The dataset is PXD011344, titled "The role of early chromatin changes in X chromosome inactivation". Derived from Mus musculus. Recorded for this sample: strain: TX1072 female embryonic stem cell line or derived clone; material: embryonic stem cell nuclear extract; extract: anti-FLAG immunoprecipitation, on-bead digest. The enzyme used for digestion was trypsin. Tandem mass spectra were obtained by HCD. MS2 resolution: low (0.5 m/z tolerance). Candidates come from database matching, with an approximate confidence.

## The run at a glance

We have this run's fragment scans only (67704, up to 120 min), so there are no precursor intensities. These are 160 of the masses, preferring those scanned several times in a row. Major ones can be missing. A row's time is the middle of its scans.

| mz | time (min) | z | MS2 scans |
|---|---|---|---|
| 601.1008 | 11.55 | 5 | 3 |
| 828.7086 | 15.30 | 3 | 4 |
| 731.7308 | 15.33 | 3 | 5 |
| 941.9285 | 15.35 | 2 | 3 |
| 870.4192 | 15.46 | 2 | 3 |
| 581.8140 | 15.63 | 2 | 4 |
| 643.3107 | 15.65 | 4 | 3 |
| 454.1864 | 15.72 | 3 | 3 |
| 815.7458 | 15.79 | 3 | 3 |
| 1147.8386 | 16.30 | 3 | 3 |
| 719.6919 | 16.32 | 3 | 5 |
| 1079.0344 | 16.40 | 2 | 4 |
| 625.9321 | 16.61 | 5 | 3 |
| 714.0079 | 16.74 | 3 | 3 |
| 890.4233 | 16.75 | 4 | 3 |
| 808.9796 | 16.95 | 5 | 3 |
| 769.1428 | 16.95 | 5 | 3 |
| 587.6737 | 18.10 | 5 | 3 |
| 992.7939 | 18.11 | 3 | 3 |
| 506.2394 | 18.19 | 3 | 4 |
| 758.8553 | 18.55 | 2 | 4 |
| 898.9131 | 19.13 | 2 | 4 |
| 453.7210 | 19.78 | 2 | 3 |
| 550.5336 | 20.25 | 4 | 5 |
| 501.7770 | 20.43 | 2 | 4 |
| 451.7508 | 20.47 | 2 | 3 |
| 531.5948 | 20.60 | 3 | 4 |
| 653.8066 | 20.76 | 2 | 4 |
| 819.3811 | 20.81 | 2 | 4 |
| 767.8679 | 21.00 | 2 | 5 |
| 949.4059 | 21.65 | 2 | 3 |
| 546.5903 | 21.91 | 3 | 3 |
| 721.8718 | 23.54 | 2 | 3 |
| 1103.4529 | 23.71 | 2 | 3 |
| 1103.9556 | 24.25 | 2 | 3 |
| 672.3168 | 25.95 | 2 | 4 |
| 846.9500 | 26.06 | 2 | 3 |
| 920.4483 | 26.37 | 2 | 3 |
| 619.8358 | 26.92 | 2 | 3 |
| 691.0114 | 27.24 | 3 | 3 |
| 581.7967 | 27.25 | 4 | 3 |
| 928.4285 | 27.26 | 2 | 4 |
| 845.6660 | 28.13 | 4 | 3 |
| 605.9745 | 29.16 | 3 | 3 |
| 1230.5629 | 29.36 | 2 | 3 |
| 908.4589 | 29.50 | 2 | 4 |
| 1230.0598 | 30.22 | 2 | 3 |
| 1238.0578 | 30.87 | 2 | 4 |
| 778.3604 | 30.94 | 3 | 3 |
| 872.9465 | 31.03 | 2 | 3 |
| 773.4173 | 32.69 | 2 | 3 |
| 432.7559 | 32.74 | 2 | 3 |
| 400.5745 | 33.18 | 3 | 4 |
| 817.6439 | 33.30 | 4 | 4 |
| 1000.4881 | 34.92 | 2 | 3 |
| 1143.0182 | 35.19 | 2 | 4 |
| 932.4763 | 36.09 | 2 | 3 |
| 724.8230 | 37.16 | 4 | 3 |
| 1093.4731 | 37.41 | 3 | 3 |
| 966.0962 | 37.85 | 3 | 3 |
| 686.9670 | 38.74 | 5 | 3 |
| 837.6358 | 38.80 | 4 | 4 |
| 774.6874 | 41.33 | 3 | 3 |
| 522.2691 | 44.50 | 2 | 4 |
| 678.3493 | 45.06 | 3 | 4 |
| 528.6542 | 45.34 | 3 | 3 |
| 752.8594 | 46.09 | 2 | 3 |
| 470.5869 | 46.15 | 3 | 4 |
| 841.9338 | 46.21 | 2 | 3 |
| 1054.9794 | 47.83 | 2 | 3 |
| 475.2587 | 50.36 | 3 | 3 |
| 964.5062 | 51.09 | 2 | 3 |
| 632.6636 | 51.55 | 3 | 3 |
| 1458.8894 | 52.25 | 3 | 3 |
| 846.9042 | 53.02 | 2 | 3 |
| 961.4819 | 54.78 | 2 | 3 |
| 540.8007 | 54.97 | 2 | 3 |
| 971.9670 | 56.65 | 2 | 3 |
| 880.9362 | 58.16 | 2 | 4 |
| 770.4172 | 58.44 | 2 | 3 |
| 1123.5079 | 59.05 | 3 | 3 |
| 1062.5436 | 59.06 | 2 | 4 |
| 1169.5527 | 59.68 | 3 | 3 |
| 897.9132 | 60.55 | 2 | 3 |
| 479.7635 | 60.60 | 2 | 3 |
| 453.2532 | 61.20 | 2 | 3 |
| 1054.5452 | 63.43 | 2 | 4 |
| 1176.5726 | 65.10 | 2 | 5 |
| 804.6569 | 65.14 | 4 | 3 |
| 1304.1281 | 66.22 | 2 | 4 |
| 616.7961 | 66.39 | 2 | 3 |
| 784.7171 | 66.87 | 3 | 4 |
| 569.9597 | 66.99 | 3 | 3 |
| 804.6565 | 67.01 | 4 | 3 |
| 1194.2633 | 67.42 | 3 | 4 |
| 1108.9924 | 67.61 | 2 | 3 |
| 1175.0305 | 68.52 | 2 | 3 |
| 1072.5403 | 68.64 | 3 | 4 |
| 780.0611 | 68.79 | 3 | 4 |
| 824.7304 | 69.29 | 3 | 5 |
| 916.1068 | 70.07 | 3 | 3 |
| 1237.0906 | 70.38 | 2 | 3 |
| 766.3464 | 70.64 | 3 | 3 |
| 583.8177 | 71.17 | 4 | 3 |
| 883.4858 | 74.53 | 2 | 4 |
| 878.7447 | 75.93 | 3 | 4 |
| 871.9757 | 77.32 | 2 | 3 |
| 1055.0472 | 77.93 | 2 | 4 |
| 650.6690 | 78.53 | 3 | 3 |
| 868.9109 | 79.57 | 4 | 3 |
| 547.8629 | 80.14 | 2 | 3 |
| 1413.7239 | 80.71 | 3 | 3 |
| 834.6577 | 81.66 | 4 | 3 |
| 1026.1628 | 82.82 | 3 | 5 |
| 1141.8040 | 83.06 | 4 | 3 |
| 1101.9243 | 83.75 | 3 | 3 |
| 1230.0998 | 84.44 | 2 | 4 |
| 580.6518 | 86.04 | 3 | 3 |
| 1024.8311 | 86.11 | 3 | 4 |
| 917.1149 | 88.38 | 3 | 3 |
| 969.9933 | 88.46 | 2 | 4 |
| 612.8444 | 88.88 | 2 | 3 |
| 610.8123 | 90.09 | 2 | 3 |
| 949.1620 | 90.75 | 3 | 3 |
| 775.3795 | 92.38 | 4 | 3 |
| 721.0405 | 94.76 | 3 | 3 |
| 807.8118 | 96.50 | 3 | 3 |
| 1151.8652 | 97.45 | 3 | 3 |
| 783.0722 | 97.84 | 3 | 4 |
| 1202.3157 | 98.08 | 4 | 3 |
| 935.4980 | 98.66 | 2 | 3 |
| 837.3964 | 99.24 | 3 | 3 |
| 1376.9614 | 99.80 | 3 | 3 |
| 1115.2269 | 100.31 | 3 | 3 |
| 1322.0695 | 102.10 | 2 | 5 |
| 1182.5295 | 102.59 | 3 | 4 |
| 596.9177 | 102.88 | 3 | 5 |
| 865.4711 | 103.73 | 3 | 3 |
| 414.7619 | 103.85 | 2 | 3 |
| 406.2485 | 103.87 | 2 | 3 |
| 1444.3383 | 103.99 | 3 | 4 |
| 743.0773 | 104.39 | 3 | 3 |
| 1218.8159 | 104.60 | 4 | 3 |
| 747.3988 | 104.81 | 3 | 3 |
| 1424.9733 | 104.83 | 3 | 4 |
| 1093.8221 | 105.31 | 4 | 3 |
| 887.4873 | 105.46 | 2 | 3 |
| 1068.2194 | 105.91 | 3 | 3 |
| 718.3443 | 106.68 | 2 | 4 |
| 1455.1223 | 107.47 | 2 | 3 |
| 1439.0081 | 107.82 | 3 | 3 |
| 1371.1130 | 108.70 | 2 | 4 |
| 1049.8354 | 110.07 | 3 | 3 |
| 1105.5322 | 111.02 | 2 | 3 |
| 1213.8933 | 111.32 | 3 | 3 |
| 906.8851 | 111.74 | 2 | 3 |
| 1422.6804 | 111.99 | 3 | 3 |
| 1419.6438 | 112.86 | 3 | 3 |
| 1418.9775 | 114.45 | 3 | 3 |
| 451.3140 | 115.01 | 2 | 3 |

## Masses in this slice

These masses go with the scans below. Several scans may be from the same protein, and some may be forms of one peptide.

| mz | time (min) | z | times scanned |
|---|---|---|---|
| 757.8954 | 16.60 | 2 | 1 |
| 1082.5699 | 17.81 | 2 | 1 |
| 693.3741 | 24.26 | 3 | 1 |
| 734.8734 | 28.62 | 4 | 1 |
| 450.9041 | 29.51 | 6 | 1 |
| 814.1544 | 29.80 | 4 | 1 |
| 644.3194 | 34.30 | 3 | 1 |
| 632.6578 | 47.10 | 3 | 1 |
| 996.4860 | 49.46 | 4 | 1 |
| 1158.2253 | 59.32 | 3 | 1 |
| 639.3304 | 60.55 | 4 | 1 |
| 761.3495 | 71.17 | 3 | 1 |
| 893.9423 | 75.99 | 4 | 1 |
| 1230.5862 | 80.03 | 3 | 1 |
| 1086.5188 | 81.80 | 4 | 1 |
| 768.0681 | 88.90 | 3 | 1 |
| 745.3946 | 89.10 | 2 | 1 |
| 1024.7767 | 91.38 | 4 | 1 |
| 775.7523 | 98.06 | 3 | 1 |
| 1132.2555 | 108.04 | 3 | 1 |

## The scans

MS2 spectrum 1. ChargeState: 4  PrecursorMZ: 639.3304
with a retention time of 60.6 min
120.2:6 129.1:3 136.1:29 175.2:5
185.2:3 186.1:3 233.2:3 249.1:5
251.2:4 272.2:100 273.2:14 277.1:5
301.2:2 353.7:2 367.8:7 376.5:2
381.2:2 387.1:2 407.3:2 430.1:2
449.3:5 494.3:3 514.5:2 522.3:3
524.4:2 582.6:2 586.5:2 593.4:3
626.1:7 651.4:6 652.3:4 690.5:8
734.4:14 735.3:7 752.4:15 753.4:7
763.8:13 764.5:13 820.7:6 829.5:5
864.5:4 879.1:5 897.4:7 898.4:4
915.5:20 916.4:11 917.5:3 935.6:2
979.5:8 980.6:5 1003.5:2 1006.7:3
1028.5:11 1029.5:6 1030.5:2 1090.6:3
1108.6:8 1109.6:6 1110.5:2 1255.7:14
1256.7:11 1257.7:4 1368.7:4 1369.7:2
Annotation:
* 175.2 = y1
* 272.2 = y2
* 387.1 = y3
* 864.5 = y7
* 626.1 = y11++
* 690.5 = y12++
* 763.8 = y13++
* 820.7 = y14++
* 251.2 = b2
* 407.3 = b4
* 522.3 = b5
* 651.4 = b6
* 752.4 = b7
* 915.5 = b8
* 1028.5 = b9
* 233.2 = b2-H2O
* 734.4 = b7-H2O
* 897.4 = b8-H2O
* 494.3 = a5
* 120.2 = immonium F
* 136.1 = immonium Y
* 735.3 = b7-H2O iso1
* 753.4 = b7 iso1
* 898.4 = b8-H2O iso1
* 916.4 = b8 iso1
* 1029.5 = b9 iso1
Peptide: HIGVDETYLFESEGLVLHKDPR (99%)

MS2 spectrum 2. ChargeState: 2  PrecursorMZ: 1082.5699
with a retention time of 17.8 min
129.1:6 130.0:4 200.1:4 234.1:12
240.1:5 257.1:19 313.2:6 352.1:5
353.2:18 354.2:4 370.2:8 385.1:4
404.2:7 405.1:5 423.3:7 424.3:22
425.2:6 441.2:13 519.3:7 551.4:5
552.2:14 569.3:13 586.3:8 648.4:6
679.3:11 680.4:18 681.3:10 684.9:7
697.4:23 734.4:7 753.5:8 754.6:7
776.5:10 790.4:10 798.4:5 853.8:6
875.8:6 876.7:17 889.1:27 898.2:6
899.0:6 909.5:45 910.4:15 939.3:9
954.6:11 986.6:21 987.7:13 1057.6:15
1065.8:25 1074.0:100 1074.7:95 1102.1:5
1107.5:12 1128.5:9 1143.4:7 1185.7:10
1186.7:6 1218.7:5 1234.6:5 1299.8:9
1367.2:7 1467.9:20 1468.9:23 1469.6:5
Annotation:
* 234.1 = y2
* 404.2 = y4
* 519.3 = y5
* 648.4 = y6
* 986.6 = y9
* 1057.6 = y10
* 1128.5 = y11
* 1185.7 = y12
* 1299.8 = y13
* 1467.9 = y15
* 734.4 = y15++
* 798.4 = y16++
* 898.2 = y18++
* 954.6 = y19++
* 257.1 = b2
* 370.2 = b3
* 441.2 = b4
* 569.3 = b5
* 697.4 = b6
* 1107.5 = b11
* 129.1 = y1-H2O
* 889.1 = y18-H2O++
* 240.1 = b2-NH3
* 352.1 = b3-H2O
* 353.2 = b3-NH3
* 423.3 = b4-H2O
* 424.3 = b4-NH3
* 551.4 = b5-H2O
* 552.2 = b5-NH3
* 679.3 = b6-H2O
* 680.4 = b6-NH3
* 776.5 = y7 or b7-H2O
* 1074.0 = precursor-H2O++
* 354.2 = b3-NH3 iso1
* 425.2 = b4-NH3 iso1
* 681.3 = b6-NH3 iso1
* 987.7 = y9 iso1
* 1186.7 = y12 iso1
* 1468.9 = y15 iso1
Peptide: QQLAQQPANGAAPLKEDAVSK (99%)

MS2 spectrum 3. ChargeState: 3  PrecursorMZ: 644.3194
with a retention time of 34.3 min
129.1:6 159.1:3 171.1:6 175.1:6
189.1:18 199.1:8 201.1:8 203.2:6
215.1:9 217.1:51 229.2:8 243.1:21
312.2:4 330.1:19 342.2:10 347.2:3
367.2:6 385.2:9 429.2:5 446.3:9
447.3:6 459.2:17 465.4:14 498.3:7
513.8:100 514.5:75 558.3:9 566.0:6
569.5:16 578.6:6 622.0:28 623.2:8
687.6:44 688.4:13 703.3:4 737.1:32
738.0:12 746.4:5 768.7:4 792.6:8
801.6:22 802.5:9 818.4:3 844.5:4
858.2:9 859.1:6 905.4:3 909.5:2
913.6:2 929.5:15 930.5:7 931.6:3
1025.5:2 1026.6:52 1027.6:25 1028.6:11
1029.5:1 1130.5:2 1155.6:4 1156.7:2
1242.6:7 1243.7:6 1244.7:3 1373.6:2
Annotation:
* 175.1 = y1
* 347.2 = y3
* 446.3 = y4
* 703.3 = y6
* 929.5 = y8
* 465.4 = y8++
* 1026.6 = y9
* 513.8 = y9++
* 1155.6 = y10
* 578.6 = y10++
* 1242.6 = y11
* 622.0 = y11++
* 1373.6 = y12
* 687.6 = y12++
* 737.1 = y13++
* 801.6 = y14++
* 858.2 = y15++
* 217.1 = b2
* 330.1 = b3
* 459.2 = b4
* 558.3 = b5
* 905.4 = b8
* 229.2 = y2-NH3
* 429.2 = y4-NH3
* 569.5 = y10-H2O++
* 199.1 = b2-H2O
* 312.2 = b3-H2O
* 189.1 = a2
* 930.5 = y8 iso1
* 1027.6 = y9 iso1
* 1156.7 = y10 iso1
* 1243.7 = y11 iso1
Peptide: SEIEVMSEPPEEKVTAR (99%)

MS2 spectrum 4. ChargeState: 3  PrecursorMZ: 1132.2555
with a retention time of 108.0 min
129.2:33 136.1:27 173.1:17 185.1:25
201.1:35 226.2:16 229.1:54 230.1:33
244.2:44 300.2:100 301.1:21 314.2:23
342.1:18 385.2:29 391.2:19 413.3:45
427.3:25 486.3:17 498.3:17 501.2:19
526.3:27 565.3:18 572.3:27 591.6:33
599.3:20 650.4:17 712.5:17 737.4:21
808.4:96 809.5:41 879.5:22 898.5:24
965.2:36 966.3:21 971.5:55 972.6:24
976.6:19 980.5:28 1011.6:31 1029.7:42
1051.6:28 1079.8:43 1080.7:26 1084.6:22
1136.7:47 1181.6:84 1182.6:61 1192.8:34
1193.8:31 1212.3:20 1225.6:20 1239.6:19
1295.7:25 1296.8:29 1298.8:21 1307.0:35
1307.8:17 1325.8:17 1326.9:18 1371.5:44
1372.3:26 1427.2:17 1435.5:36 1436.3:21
Annotation:
* 244.2 = y2
* 391.2 = y3
* 565.3 = y5
* 808.4 = y8
* 971.5 = y9
* 486.3 = y9++
* 1084.6 = y10
* 1181.6 = y11
* 591.6 = y11++
* 1295.7 = y12
* 965.2 = y17++
* 1079.8 = y19++
* 1192.8 = y21++
* 1307.0 = y23++
* 1371.5 = y24++
* 1435.5 = y25++
* 229.1 = b2
* 300.2 = b3
* 413.3 = b4
* 526.3 = b5
* 898.5 = b8
* 1011.6 = b9
* 129.2 = y1-H2O
* 226.2 = y2-H2O
* 201.1 = a2
* 385.2 = a4
* 498.3 = a5
* 136.1 = immonium Y
* 809.5 = y8 iso1
* 972.6 = y9 iso1
* 1182.6 = y11 iso1
Peptide: VEALLQEDLLLTKPEMFENPLYGSVSSFPK (99%)

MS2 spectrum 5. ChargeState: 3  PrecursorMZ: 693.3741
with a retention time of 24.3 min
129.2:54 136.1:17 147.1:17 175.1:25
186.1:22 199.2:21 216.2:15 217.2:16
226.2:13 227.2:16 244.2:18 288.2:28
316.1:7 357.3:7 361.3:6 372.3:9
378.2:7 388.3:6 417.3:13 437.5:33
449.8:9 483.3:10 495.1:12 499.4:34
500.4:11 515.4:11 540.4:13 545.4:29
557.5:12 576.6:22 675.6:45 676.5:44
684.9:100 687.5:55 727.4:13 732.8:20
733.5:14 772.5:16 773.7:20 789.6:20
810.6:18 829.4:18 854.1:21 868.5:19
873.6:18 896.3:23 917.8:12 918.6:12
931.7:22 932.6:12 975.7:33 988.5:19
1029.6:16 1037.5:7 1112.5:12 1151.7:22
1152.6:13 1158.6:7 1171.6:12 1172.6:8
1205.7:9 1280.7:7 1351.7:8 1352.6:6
Annotation:
* 175.1 = y1
* 288.2 = y2
* 417.3 = y3
* 545.4 = y4
* 772.5 = y6
* 873.6 = y7
* 437.5 = y7++
* 988.5 = y8
* 495.1 = y8++
* 1151.7 = y9
* 576.6 = y9++
* 1280.7 = y10
* 1351.7 = y11
* 789.6 = y13++
* 854.1 = y14++
* 975.7 = y16++
* 244.2 = b2
* 372.3 = b3
* 727.4 = b6
* 1205.7 = b10
* 896.3 = b15++
* 226.2 = b2-H2O
* 227.2 = b2-NH3
* 216.2 = a2
* 687.5 = precursor-H2O+++
* 136.1 = immonium Y
* 1152.6 = y9 iso1
* 1352.6 = y11 iso1
Peptide: KDKEIIAEYDTQVKEIR (99%)

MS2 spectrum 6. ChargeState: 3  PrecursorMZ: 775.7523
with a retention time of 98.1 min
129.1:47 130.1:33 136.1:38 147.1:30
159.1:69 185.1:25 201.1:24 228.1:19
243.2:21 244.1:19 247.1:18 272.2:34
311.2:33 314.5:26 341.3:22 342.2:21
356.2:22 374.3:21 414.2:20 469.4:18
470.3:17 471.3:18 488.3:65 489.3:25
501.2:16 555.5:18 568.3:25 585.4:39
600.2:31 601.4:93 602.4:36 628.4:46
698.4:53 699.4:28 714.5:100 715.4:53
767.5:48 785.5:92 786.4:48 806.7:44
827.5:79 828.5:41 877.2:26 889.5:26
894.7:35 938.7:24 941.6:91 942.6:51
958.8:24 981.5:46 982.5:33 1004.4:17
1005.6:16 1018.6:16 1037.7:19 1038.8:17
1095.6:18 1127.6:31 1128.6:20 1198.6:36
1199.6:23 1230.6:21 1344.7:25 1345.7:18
Annotation:
* 147.1 = y1
* 374.3 = y3
* 488.3 = y4
* 601.4 = y5
* 714.5 = y6
* 827.5 = y7
* 414.2 = y7++
* 941.6 = y8
* 1127.6 = y9
* 1230.6 = y10
* 1344.7 = y11
* 585.4 = b5
* 698.4 = b6
* 785.5 = b7
* 981.5 = b9
* 1095.6 = b10
* 1198.6 = b11
* 600.2 = b11++
* 806.7 = b14++
* 129.1 = y1-H2O
* 228.1 = y2-H2O
* 356.2 = y3-H2O
* 568.3 = b5-NH3
* 767.5 = b7-H2O
* 471.3 = y4-NH3 or y8++
* 159.1 = immonium W
* 489.3 = y4 iso1
* 602.4 = y5 iso1
* 699.4 = b6 iso1
* 715.4 = y6 iso1
* 786.4 = b7 iso1
* 828.5 = y7 iso1
* 942.6 = y8 iso1
* 982.5 = b9 iso1
* 1128.6 = y9 iso1
* 1199.6 = b11 iso1
* 1345.7 = y11 iso1
Peptide: KDQNVLSPVNCWNLLLNQVK (99%)

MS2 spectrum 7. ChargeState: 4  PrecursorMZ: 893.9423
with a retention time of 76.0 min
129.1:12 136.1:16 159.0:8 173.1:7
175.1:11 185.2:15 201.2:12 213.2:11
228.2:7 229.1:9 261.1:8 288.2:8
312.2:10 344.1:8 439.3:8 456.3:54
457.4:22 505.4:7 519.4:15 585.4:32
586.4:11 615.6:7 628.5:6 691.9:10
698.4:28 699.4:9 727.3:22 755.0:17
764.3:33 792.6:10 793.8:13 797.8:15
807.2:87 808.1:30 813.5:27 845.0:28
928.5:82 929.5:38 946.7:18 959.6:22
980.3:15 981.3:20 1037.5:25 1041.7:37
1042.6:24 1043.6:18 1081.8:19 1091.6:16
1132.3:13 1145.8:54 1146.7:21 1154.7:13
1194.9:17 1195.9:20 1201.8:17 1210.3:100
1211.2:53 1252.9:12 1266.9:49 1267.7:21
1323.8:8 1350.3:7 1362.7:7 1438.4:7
Annotation:
* 175.1 = y1
* 288.2 = y2
* 456.3 = y4
* 585.4 = y5
* 698.4 = y6
* 813.5 = y7
* 928.5 = y8
* 1041.7 = y9
* 1154.7 = y10
* 185.2 = b2
* 201.2 = b4++
* 1037.5 = b9
* 519.4 = b9++
* 981.3 = b17++
* 1145.8 = b21++
* 764.3 = b21+++
* 1210.3 = b22++
* 1266.9 = b23++
* 845.0 = b23+++
* 1438.4 = b26++
* 439.3 = y4-NH3
* 807.2 = b22+++ or y15++
* 1081.8 = b20++ or y20-H2O++
* 457.4 = y4 iso1
* 586.4 = y5 iso1
* 699.4 = y6 iso1
* 929.5 = y8 iso1
* 1042.6 = y9 iso1
Peptide: ALDTTRHELPMQAVHMEGSGQELLDDLEPALR (99%)

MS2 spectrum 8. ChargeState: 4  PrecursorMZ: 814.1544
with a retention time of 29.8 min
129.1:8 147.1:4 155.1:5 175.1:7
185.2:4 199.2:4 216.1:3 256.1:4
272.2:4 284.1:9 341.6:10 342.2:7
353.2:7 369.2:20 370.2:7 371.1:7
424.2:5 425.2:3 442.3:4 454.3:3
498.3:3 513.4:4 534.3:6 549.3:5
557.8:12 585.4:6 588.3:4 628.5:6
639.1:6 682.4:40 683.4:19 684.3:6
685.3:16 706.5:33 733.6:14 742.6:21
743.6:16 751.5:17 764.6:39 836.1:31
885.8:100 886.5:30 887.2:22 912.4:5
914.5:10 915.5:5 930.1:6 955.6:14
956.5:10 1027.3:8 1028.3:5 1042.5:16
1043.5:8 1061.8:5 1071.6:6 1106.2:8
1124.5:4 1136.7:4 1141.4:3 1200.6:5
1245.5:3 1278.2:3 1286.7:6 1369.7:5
Annotation:
* 175.1 = y1
* 272.2 = y2
* 369.2 = y3
* 185.2 = y3++
* 498.3 = y4
* 585.4 = y5
* 682.4 = y6
* 341.6 = y6++
* 955.6 = y9
* 1042.5 = y10
* 1200.6 = y12
* 742.6 = y15++
* 886.5 = y27+++
* 216.1 = b3
* 836.1 = b18++
* 885.8 = b19++
* 1027.3 = b22++
* 685.3 = b22+++
* 1106.2 = b24++
* 706.5 = b8-H2O
* 370.2 = y3 iso1
* 683.4 = y6 iso1
* 956.5 = y9 iso1
* 1043.5 = y10 iso1
Peptide: GSAEGPPKRPGGPSPLNAVPGESASGSEPSEPPR as its M+1 isotope (90%)

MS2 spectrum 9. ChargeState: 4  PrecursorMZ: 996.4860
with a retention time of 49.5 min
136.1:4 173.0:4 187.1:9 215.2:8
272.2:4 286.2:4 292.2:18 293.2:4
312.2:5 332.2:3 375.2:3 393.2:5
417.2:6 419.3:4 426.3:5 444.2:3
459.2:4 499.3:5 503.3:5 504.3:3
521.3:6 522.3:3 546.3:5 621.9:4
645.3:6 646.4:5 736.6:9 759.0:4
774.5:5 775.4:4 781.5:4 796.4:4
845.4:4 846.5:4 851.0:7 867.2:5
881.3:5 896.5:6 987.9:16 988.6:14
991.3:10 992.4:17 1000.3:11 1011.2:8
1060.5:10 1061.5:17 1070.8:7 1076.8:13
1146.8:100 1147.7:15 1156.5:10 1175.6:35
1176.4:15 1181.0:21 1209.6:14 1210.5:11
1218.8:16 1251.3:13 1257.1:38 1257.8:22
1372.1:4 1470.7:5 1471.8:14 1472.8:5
Annotation:
* 417.2 = y3
* 645.3 = y5
* 774.5 = y6
* 845.4 = y7
* 759.0 = y14++
* 1000.3 = y18++
* 1372.1 = y25++
* 1076.8 = y29+++
* 1175.6 = y32+++
* 1218.8 = y33+++
* 215.2 = b2
* 459.2 = b4
* 546.3 = b5
* 1470.7 = b13
* 272.2 = y2-NH3
* 312.2 = b3-H2O
* 187.1 = a2
* 1146.8 = y10 or y31+++
* 1257.1 = y23++ or y34+++
Peptide: LTDESPIQENLTEKGNTLPERTSGEPSVN(deam)AEIDQNR (50%); else LTDESPIQENLTEKGNTLPER(cit)TSGEPSVNAEIDQNR (5%); else LTDESPIQENLTEKGNTLPERTSGEPSVNAEIDQNR as its M+1 isotope (5%); else other (40%)

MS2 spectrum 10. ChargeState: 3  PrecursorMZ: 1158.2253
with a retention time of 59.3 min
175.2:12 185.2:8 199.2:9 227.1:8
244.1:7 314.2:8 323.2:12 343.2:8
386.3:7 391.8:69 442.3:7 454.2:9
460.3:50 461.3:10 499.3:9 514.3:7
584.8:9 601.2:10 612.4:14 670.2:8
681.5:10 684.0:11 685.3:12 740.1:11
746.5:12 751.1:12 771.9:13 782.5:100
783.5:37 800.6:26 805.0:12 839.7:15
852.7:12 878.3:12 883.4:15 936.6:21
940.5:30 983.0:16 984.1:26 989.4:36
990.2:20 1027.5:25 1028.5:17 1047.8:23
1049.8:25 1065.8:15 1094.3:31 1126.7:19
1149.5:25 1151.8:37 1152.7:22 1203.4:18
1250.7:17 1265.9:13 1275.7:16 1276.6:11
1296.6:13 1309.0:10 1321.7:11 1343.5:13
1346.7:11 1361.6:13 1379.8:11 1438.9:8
Annotation:
* 175.2 = y1
* 460.3 = y4
* 685.3 = y6
* 343.2 = y6++
* 782.5 = y7
* 391.8 = y7++
* 883.4 = y8
* 940.5 = y9
* 1027.5 = y10
* 1275.7 = y12
* 1346.7 = y13
* 1047.8 = y21++
* 227.1 = b2
* 314.2 = b3
* 514.3 = b5
* 601.2 = b6
* 1379.8 = b14
* 244.1 = y2-H2O
* 1361.6 = b14-H2O
* 199.2 = a2
* 461.3 = y4 iso1
* 783.5 = y7 iso1
* 1028.5 = y10 iso1
* 1276.6 = y12 iso1
Peptide: ILSAESSSSTETSVVSSSSVSNATFSGTPPQPTSR (90%)

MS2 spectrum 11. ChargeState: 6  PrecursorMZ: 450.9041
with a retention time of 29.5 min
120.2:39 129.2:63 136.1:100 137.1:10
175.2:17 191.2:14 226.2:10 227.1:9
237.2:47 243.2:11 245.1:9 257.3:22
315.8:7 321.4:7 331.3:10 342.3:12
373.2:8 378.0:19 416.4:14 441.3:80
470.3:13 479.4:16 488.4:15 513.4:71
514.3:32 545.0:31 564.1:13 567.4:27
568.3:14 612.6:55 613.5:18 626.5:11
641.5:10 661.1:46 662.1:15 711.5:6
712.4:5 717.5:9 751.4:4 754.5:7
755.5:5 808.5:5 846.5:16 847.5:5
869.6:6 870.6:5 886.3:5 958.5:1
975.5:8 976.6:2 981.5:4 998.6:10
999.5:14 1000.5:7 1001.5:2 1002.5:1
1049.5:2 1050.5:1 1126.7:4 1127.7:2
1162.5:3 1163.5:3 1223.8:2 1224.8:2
Annotation:
* 175.2 = y1
* 416.4 = y3
* 513.4 = y4
* 257.3 = y4++
* 641.5 = y5
* 321.4 = y5++
* 754.5 = y6
* 378.0 = y6++
* 869.6 = y7
* 998.6 = y8
* 1126.7 = y9
* 564.1 = y9++
* 1223.8 = y10
* 612.6 = y10++
* 661.1 = y11++
* 441.3 = y11+++
* 999.5 = b9
* 1162.5 = b10
* 120.2 = immonium F
* 136.1 = immonium Y
* 514.3 = y4 iso1
* 1000.5 = b9 iso1
* 1127.7 = y9 iso1
* 1224.8 = y10 iso1
Peptide: IKDEPEDDGYFAPPKEDIKPLKR (99%)

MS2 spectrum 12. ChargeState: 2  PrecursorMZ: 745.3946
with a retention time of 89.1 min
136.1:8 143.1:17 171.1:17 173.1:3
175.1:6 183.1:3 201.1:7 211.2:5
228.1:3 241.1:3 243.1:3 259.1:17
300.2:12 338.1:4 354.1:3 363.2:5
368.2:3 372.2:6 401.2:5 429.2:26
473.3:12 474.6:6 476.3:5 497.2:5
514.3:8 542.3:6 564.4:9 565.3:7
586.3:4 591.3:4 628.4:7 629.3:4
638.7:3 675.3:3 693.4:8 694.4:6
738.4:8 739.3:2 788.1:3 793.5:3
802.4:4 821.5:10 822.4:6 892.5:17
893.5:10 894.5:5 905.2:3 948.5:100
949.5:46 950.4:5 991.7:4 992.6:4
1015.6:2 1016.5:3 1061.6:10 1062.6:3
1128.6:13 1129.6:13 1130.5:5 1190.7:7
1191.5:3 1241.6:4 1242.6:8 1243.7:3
Annotation:
* 363.2 = y3
* 476.3 = y4
* 591.3 = y5
* 738.4 = y6
* 948.5 = y8
* 1061.6 = y9
* 1190.7 = y10
* 171.1 = b2
* 300.2 = b3
* 429.2 = b4
* 542.3 = b5
* 259.1 = y2-NH3
* 143.1 = a2
* 401.2 = a4
* 514.3 = a5
* 739.3 = y6 iso1
* 949.5 = y8 iso1
* 1062.6 = y9 iso1
* 1191.5 = y10 iso1
Peptide: GLEEIPIFDISEK (99%)

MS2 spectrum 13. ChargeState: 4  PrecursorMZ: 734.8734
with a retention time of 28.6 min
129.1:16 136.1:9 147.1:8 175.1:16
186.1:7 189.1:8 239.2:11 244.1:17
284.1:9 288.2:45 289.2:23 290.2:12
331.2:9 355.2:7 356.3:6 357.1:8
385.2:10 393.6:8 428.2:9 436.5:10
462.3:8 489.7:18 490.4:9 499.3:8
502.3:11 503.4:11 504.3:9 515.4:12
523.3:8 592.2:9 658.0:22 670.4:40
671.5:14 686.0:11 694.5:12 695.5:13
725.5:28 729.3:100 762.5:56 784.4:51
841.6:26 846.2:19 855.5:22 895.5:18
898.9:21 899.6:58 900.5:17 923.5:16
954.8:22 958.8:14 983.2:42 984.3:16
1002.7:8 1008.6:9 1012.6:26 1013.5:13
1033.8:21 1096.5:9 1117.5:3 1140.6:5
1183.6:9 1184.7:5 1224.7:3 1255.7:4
Annotation:
* 147.1 = y1
* 462.3 = y4
* 784.4 = y7
* 855.5 = y8
* 1096.5 = y10
* 1183.6 = y11
* 489.7 = y14+++
* 762.5 = y15++
* 841.6 = y17++
* 898.9 = y18++
* 189.1 = b2
* 1012.6 = b9
* 1140.6 = b10
* 1255.7 = b11
* 129.1 = y1-H2O
* 670.4 = y6-NH3 or b6-NH3
* 1013.5 = b9 iso1
* 1184.7 = y11 iso1
Peptide: STNNNRVILQDSAGPADSLQAPPKGEEK (99%)

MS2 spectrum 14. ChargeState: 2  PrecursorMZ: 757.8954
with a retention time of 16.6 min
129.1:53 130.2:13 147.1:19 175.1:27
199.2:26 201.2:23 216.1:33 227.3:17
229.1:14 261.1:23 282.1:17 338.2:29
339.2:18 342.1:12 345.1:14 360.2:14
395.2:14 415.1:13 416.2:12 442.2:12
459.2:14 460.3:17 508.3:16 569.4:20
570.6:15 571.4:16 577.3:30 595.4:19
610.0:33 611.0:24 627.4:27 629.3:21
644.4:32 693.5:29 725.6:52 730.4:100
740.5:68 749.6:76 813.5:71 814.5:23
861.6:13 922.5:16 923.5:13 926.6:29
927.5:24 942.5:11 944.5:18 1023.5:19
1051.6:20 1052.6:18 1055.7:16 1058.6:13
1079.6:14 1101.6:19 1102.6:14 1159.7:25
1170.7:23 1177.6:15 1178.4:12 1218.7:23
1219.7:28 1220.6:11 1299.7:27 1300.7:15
Annotation:
* 175.1 = y1
* 629.3 = y5
* 813.5 = y7
* 926.6 = y8
* 1055.7 = y9
* 1170.7 = y10
* 1299.7 = y11
* 216.1 = b2
* 345.1 = b3
* 460.3 = b4
* 442.2 = b4-H2O
* 814.5 = y7 iso1
* 1300.7 = y11 iso1
Peptide: SQEDEISPVNKIR (99%)

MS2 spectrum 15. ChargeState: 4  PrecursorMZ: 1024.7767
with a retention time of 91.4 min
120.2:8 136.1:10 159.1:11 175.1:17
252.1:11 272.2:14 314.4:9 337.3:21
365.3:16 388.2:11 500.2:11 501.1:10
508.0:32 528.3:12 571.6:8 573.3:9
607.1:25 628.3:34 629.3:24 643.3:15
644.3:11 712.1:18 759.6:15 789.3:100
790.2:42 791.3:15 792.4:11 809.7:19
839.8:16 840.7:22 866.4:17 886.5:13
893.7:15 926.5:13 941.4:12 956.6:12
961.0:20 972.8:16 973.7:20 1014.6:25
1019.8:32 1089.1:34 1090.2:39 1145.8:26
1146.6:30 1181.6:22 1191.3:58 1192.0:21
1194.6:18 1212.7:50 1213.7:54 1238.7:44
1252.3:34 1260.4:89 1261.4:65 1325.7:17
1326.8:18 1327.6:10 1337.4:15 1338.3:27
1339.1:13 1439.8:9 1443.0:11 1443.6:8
Annotation:
* 175.1 = y1
* 789.3 = y7
* 1014.6 = y9
* 508.0 = y9++
* 1212.7 = y11
* 607.1 = y11++
* 1325.7 = y12
* 712.1 = y13++
* 839.8 = y16++
* 500.2 = b4
* 972.8 = b16++
* 1089.1 = b18++
* 1145.8 = b19++
* 1260.4 = b21++
* 840.7 = b21+++
* 1337.4 = b23++
* 1194.6 = y11-H2O
* 926.5 = b8-H2O
* 159.1 = immonium W
* 790.2 = y7 iso1
Peptide: RVEDESLDNTWLNRTDTMIQTPGPLPTPQLTSTVLR as its M+1 isotope (85%); else other (15%)

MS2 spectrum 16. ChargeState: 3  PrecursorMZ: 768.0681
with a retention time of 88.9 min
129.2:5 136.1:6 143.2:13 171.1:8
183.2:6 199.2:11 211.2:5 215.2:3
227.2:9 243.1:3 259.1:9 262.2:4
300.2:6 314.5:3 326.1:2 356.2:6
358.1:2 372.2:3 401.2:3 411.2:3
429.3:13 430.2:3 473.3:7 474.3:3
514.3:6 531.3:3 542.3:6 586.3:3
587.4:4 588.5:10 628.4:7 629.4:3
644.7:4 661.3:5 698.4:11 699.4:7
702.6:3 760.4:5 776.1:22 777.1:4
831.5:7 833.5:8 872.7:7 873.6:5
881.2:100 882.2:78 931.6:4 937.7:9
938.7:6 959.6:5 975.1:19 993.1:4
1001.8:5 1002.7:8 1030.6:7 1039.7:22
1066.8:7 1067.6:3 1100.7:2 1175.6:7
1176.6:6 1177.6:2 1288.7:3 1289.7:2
Compared with scan 12, the neutral mass is about 812.41 Da heavier. The peaks in common include scan 12's b2, b3, b4 and b5. Shifted by that mass: that scan's y3 to 1175.6 (y11 here), y4 to 1288.7 (y12 here).
Annotation:
* 262.2 = y2
* 661.3 = y6
* 760.4 = y7
* 831.5 = y8
* 959.6 = y9
* 1175.6 = y11
* 588.5 = y11++
* 1288.7 = y12
* 702.6 = y13++
* 776.1 = y14++
* 881.2 = y16++
* 937.7 = y17++
* 1066.8 = y19++
* 171.1 = b2
* 300.2 = b3
* 429.3 = b4
* 542.3 = b5
* 473.3 = y4-NH3
* 411.2 = b4-H2O
* 143.2 = a2
* 430.2 = b4 iso1
* 474.3 = y4-NH3 iso1
* 1176.6 = y11 iso1
* 1289.7 = y12 iso1
Peptide: GLEEIPIFDISEKAVNGVESR (99%)

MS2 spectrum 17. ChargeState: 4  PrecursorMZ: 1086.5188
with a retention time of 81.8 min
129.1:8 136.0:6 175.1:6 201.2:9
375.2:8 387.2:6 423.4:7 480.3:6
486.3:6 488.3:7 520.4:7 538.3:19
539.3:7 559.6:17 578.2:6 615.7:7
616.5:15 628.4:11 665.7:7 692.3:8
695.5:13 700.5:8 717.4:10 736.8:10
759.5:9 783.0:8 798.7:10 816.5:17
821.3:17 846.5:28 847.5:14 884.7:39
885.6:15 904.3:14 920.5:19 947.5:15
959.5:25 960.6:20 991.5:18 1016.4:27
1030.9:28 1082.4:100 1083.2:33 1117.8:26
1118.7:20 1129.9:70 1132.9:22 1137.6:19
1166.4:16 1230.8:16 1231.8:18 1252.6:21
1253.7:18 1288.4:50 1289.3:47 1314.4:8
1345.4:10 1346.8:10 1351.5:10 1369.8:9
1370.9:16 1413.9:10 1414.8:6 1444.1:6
Annotation:
* 175.1 = y1
* 375.2 = y3
* 488.3 = y4
* 616.5 = y5
* 846.5 = y7
* 959.5 = y8
* 480.3 = y8++
* 1030.9 = y9
* 1117.8 = y10
* 559.6 = y10++
* 1230.8 = y11
* 884.7 = y16++
* 736.8 = y20+++
* 1132.9 = y21++
* 798.7 = y22+++
* 1369.8 = y25++
* 1252.6 = y35+++
* 717.4 = b6
* 816.5 = b7
* 947.5 = b8
* 695.5 = b13++
* 1137.6 = b21++
* 1166.4 = b22++
* 1231.8 = b23++
* 1288.4 = b24++
* 1082.4 = precursor-H2O++++
* 847.5 = y7 iso1
* 1118.7 = y10 iso1
Peptide: SREESQVMGTGNLQ(deam)STMLEGHGMNPPDLDLSAIDDKILSR (40%); else SREESQVMGTGN(deam)LQSTMLEGHGMNPPDLDLSAIDDKILSR (30%); else SREESQVMGTGNLQSTMLEGHGMN(deam)PPDLDLSAIDDKILSR (10%); else other (20%)
Positional isomers that this scan does not fully resolve.

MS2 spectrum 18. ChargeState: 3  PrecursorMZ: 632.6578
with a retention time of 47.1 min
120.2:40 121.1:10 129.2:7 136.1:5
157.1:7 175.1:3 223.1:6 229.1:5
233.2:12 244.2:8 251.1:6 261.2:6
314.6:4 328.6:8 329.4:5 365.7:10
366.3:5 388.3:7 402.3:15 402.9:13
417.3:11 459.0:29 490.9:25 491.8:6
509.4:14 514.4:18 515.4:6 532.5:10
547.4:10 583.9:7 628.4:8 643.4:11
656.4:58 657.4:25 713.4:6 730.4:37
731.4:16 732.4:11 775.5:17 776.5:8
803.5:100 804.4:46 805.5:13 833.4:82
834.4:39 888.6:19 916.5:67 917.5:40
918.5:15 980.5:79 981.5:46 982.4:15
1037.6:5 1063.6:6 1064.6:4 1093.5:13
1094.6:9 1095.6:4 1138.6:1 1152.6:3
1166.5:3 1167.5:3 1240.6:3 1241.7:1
Annotation:
* 244.2 = y2
* 514.4 = y4
* 643.4 = y5
* 730.4 = y6
* 833.4 = y7
* 417.3 = y7++
* 980.5 = y8
* 490.9 = y8++
* 1093.5 = y9
* 547.4 = y9++
* 1240.6 = y10
* 509.4 = b5
* 656.4 = b6
* 328.6 = b6++
* 803.5 = b7
* 402.3 = b7++
* 916.5 = b8
* 459.0 = b8++
* 1063.6 = b9
* 532.5 = b9++
* 1166.5 = b10
* 583.9 = b10++
* 713.4 = y6-NH3
* 628.4 = a6
* 775.5 = a7
* 888.6 = a8
* 365.7 = y6++ or y9+++
* 120.2 = immonium F
* 515.4 = y4 iso1
* 657.4 = b6 iso1
* 731.4 = y6 iso1
* 804.4 = b7 iso1
* 834.4 = y7 iso1
* 917.5 = b8 iso1
* 981.5 = y8 iso1
* 1064.6 = b9 iso1
* 1094.6 = y9 iso1
* 1167.5 = b10 iso1
* 1241.7 = y10 iso1
Peptide: RPPSAFFLFCSENRPK (99%)

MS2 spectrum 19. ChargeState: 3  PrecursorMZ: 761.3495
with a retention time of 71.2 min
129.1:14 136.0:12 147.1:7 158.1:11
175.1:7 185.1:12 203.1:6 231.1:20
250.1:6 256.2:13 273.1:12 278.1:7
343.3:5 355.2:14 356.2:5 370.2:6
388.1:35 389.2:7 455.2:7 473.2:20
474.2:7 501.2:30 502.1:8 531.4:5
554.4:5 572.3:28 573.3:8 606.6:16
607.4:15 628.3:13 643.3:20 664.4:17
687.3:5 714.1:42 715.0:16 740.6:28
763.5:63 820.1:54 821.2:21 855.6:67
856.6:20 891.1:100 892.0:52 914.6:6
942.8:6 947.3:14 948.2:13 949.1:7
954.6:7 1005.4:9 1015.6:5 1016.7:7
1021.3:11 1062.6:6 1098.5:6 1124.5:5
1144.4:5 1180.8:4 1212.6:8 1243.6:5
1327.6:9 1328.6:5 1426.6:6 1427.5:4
Annotation: no assignments
Peptide: unidentified

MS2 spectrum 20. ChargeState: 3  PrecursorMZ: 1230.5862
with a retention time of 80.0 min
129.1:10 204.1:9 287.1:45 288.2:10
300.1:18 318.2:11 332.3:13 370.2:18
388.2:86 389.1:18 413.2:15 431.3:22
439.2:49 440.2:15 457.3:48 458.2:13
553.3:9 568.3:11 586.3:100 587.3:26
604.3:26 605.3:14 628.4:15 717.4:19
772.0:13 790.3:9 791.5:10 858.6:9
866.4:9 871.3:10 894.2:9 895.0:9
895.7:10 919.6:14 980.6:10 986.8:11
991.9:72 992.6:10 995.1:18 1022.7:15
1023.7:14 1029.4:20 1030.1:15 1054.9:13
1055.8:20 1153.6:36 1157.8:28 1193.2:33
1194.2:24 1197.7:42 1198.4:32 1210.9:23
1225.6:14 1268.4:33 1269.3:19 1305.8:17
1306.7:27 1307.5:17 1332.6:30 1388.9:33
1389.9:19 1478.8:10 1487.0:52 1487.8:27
Annotation:
* 204.1 = y2
* 332.3 = y3
* 431.3 = y4
* 790.3 = y7
* 919.6 = y8
* 1305.8 = y12
* 858.6 = y16++
* 894.2 = y17++
* 995.1 = y19++
* 1210.9 = y23++
* 1268.4 = y24++
* 1388.9 = y26++
* 1487.0 = y28++
* 991.9 = y28+++
* 1029.4 = y29+++
* 1157.8 = b21++
* 1193.2 = b22++
* 129.1 = y1-H2O
* 413.2 = y4-H2O
Peptide: (carb)-MITSELPVLQDSTNETTAHSDAGSELEETEVKGK (70%); else other (30%)

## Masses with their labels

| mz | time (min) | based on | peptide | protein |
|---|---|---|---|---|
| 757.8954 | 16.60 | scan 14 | SQEDEISPVNKIR | Rif1 |
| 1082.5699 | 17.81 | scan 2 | QQLAQQPANGAAPLKEDAVSK | Nop2 |
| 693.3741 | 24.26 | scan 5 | KDKEIIAEYDTQVKEIR | Srgap2 |
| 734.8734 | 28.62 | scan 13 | STNNNRVILQDSAGPADSLQAPPKGEEK | Rif1 |
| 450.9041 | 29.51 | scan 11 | IKDEPEDDGYFAPPKEDIKPLKR | Top1 |
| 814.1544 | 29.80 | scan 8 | GSAEGPPKRPGGPSPLNAVPGESASGSEPSEPPR as its M+1 isotope | Prrc2a |
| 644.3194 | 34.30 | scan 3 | SEIEVMSEPPEEKVTAR | Srgap2 |
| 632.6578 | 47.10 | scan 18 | RPPSAFFLFCSENRPK | Hmgb2 |
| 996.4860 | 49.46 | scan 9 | LTDESPIQENLTEKGNTLPERTSGEPSVN(deam)AEIDQNR (uncertain) | Rif1, if the peptide is right |
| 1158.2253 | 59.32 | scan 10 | ILSAESSSSTETSVVSSSSVSNATFSGTPPQPTSR | Rif1 |
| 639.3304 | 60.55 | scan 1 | HIGVDETYLFESEGLVLHKDPR | Gas2l3 |
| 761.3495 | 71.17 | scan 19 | unknown | - |
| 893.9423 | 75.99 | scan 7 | ALDTTRHELPMQAVHMEGSGQELLDDLEPALR | Haus8 |
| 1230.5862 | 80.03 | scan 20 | (carb)-MITSELPVLQDSTNETTAHSDAGSELEETEVKGK (uncertain) | Stag1, if the peptide is right |
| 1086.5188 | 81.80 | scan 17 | SREESQVMGTGNLQ(deam)STMLEGHGMNPPDLDLSAIDDKILSR (site uncertain) | Haus8 |
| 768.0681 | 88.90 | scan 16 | GLEEIPIFDISEKAVNGVESR | Rif1 |
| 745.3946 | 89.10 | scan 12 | GLEEIPIFDISEK | Rif1 |
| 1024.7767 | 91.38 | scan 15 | RVEDESLDNTWLNRTDTMIQTPGPLPTPQLTSTVLR as its M+1 isotope | Stag1 |
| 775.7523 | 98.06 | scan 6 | KDQNVLSPVNCWNLLLNQVK | Srgap2 |
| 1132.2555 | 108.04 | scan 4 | VEALLQEDLLLTKPEMFENPLYGSVSSFPK | Inpp5d |

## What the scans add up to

- Scans 3, 5 and 6: 3 peptides of SLIT-ROBO Rho GTPase-activating protein 2 (Srgap2, Q91Z67). These scans cover residues 9-25, 88-107 and 799-815 of its 1071 residues.
- Scans 7 and 17: 2 peptides of HAUS augmin-like complex subunit 8 (Haus8, Q99L00). These scans cover residues 69-108 and 239-270 of its 373 residues.
- Scans 10, 12, 13, 14 and 16: 5 peptides of Telomere-associated protein RIF1 (Rif1, Q6PR54). These scans cover residues 1178-1212, 1608-1635, 2138-2150 and 2318-2338 of its 2419 residues. Scan 9 may belong here too.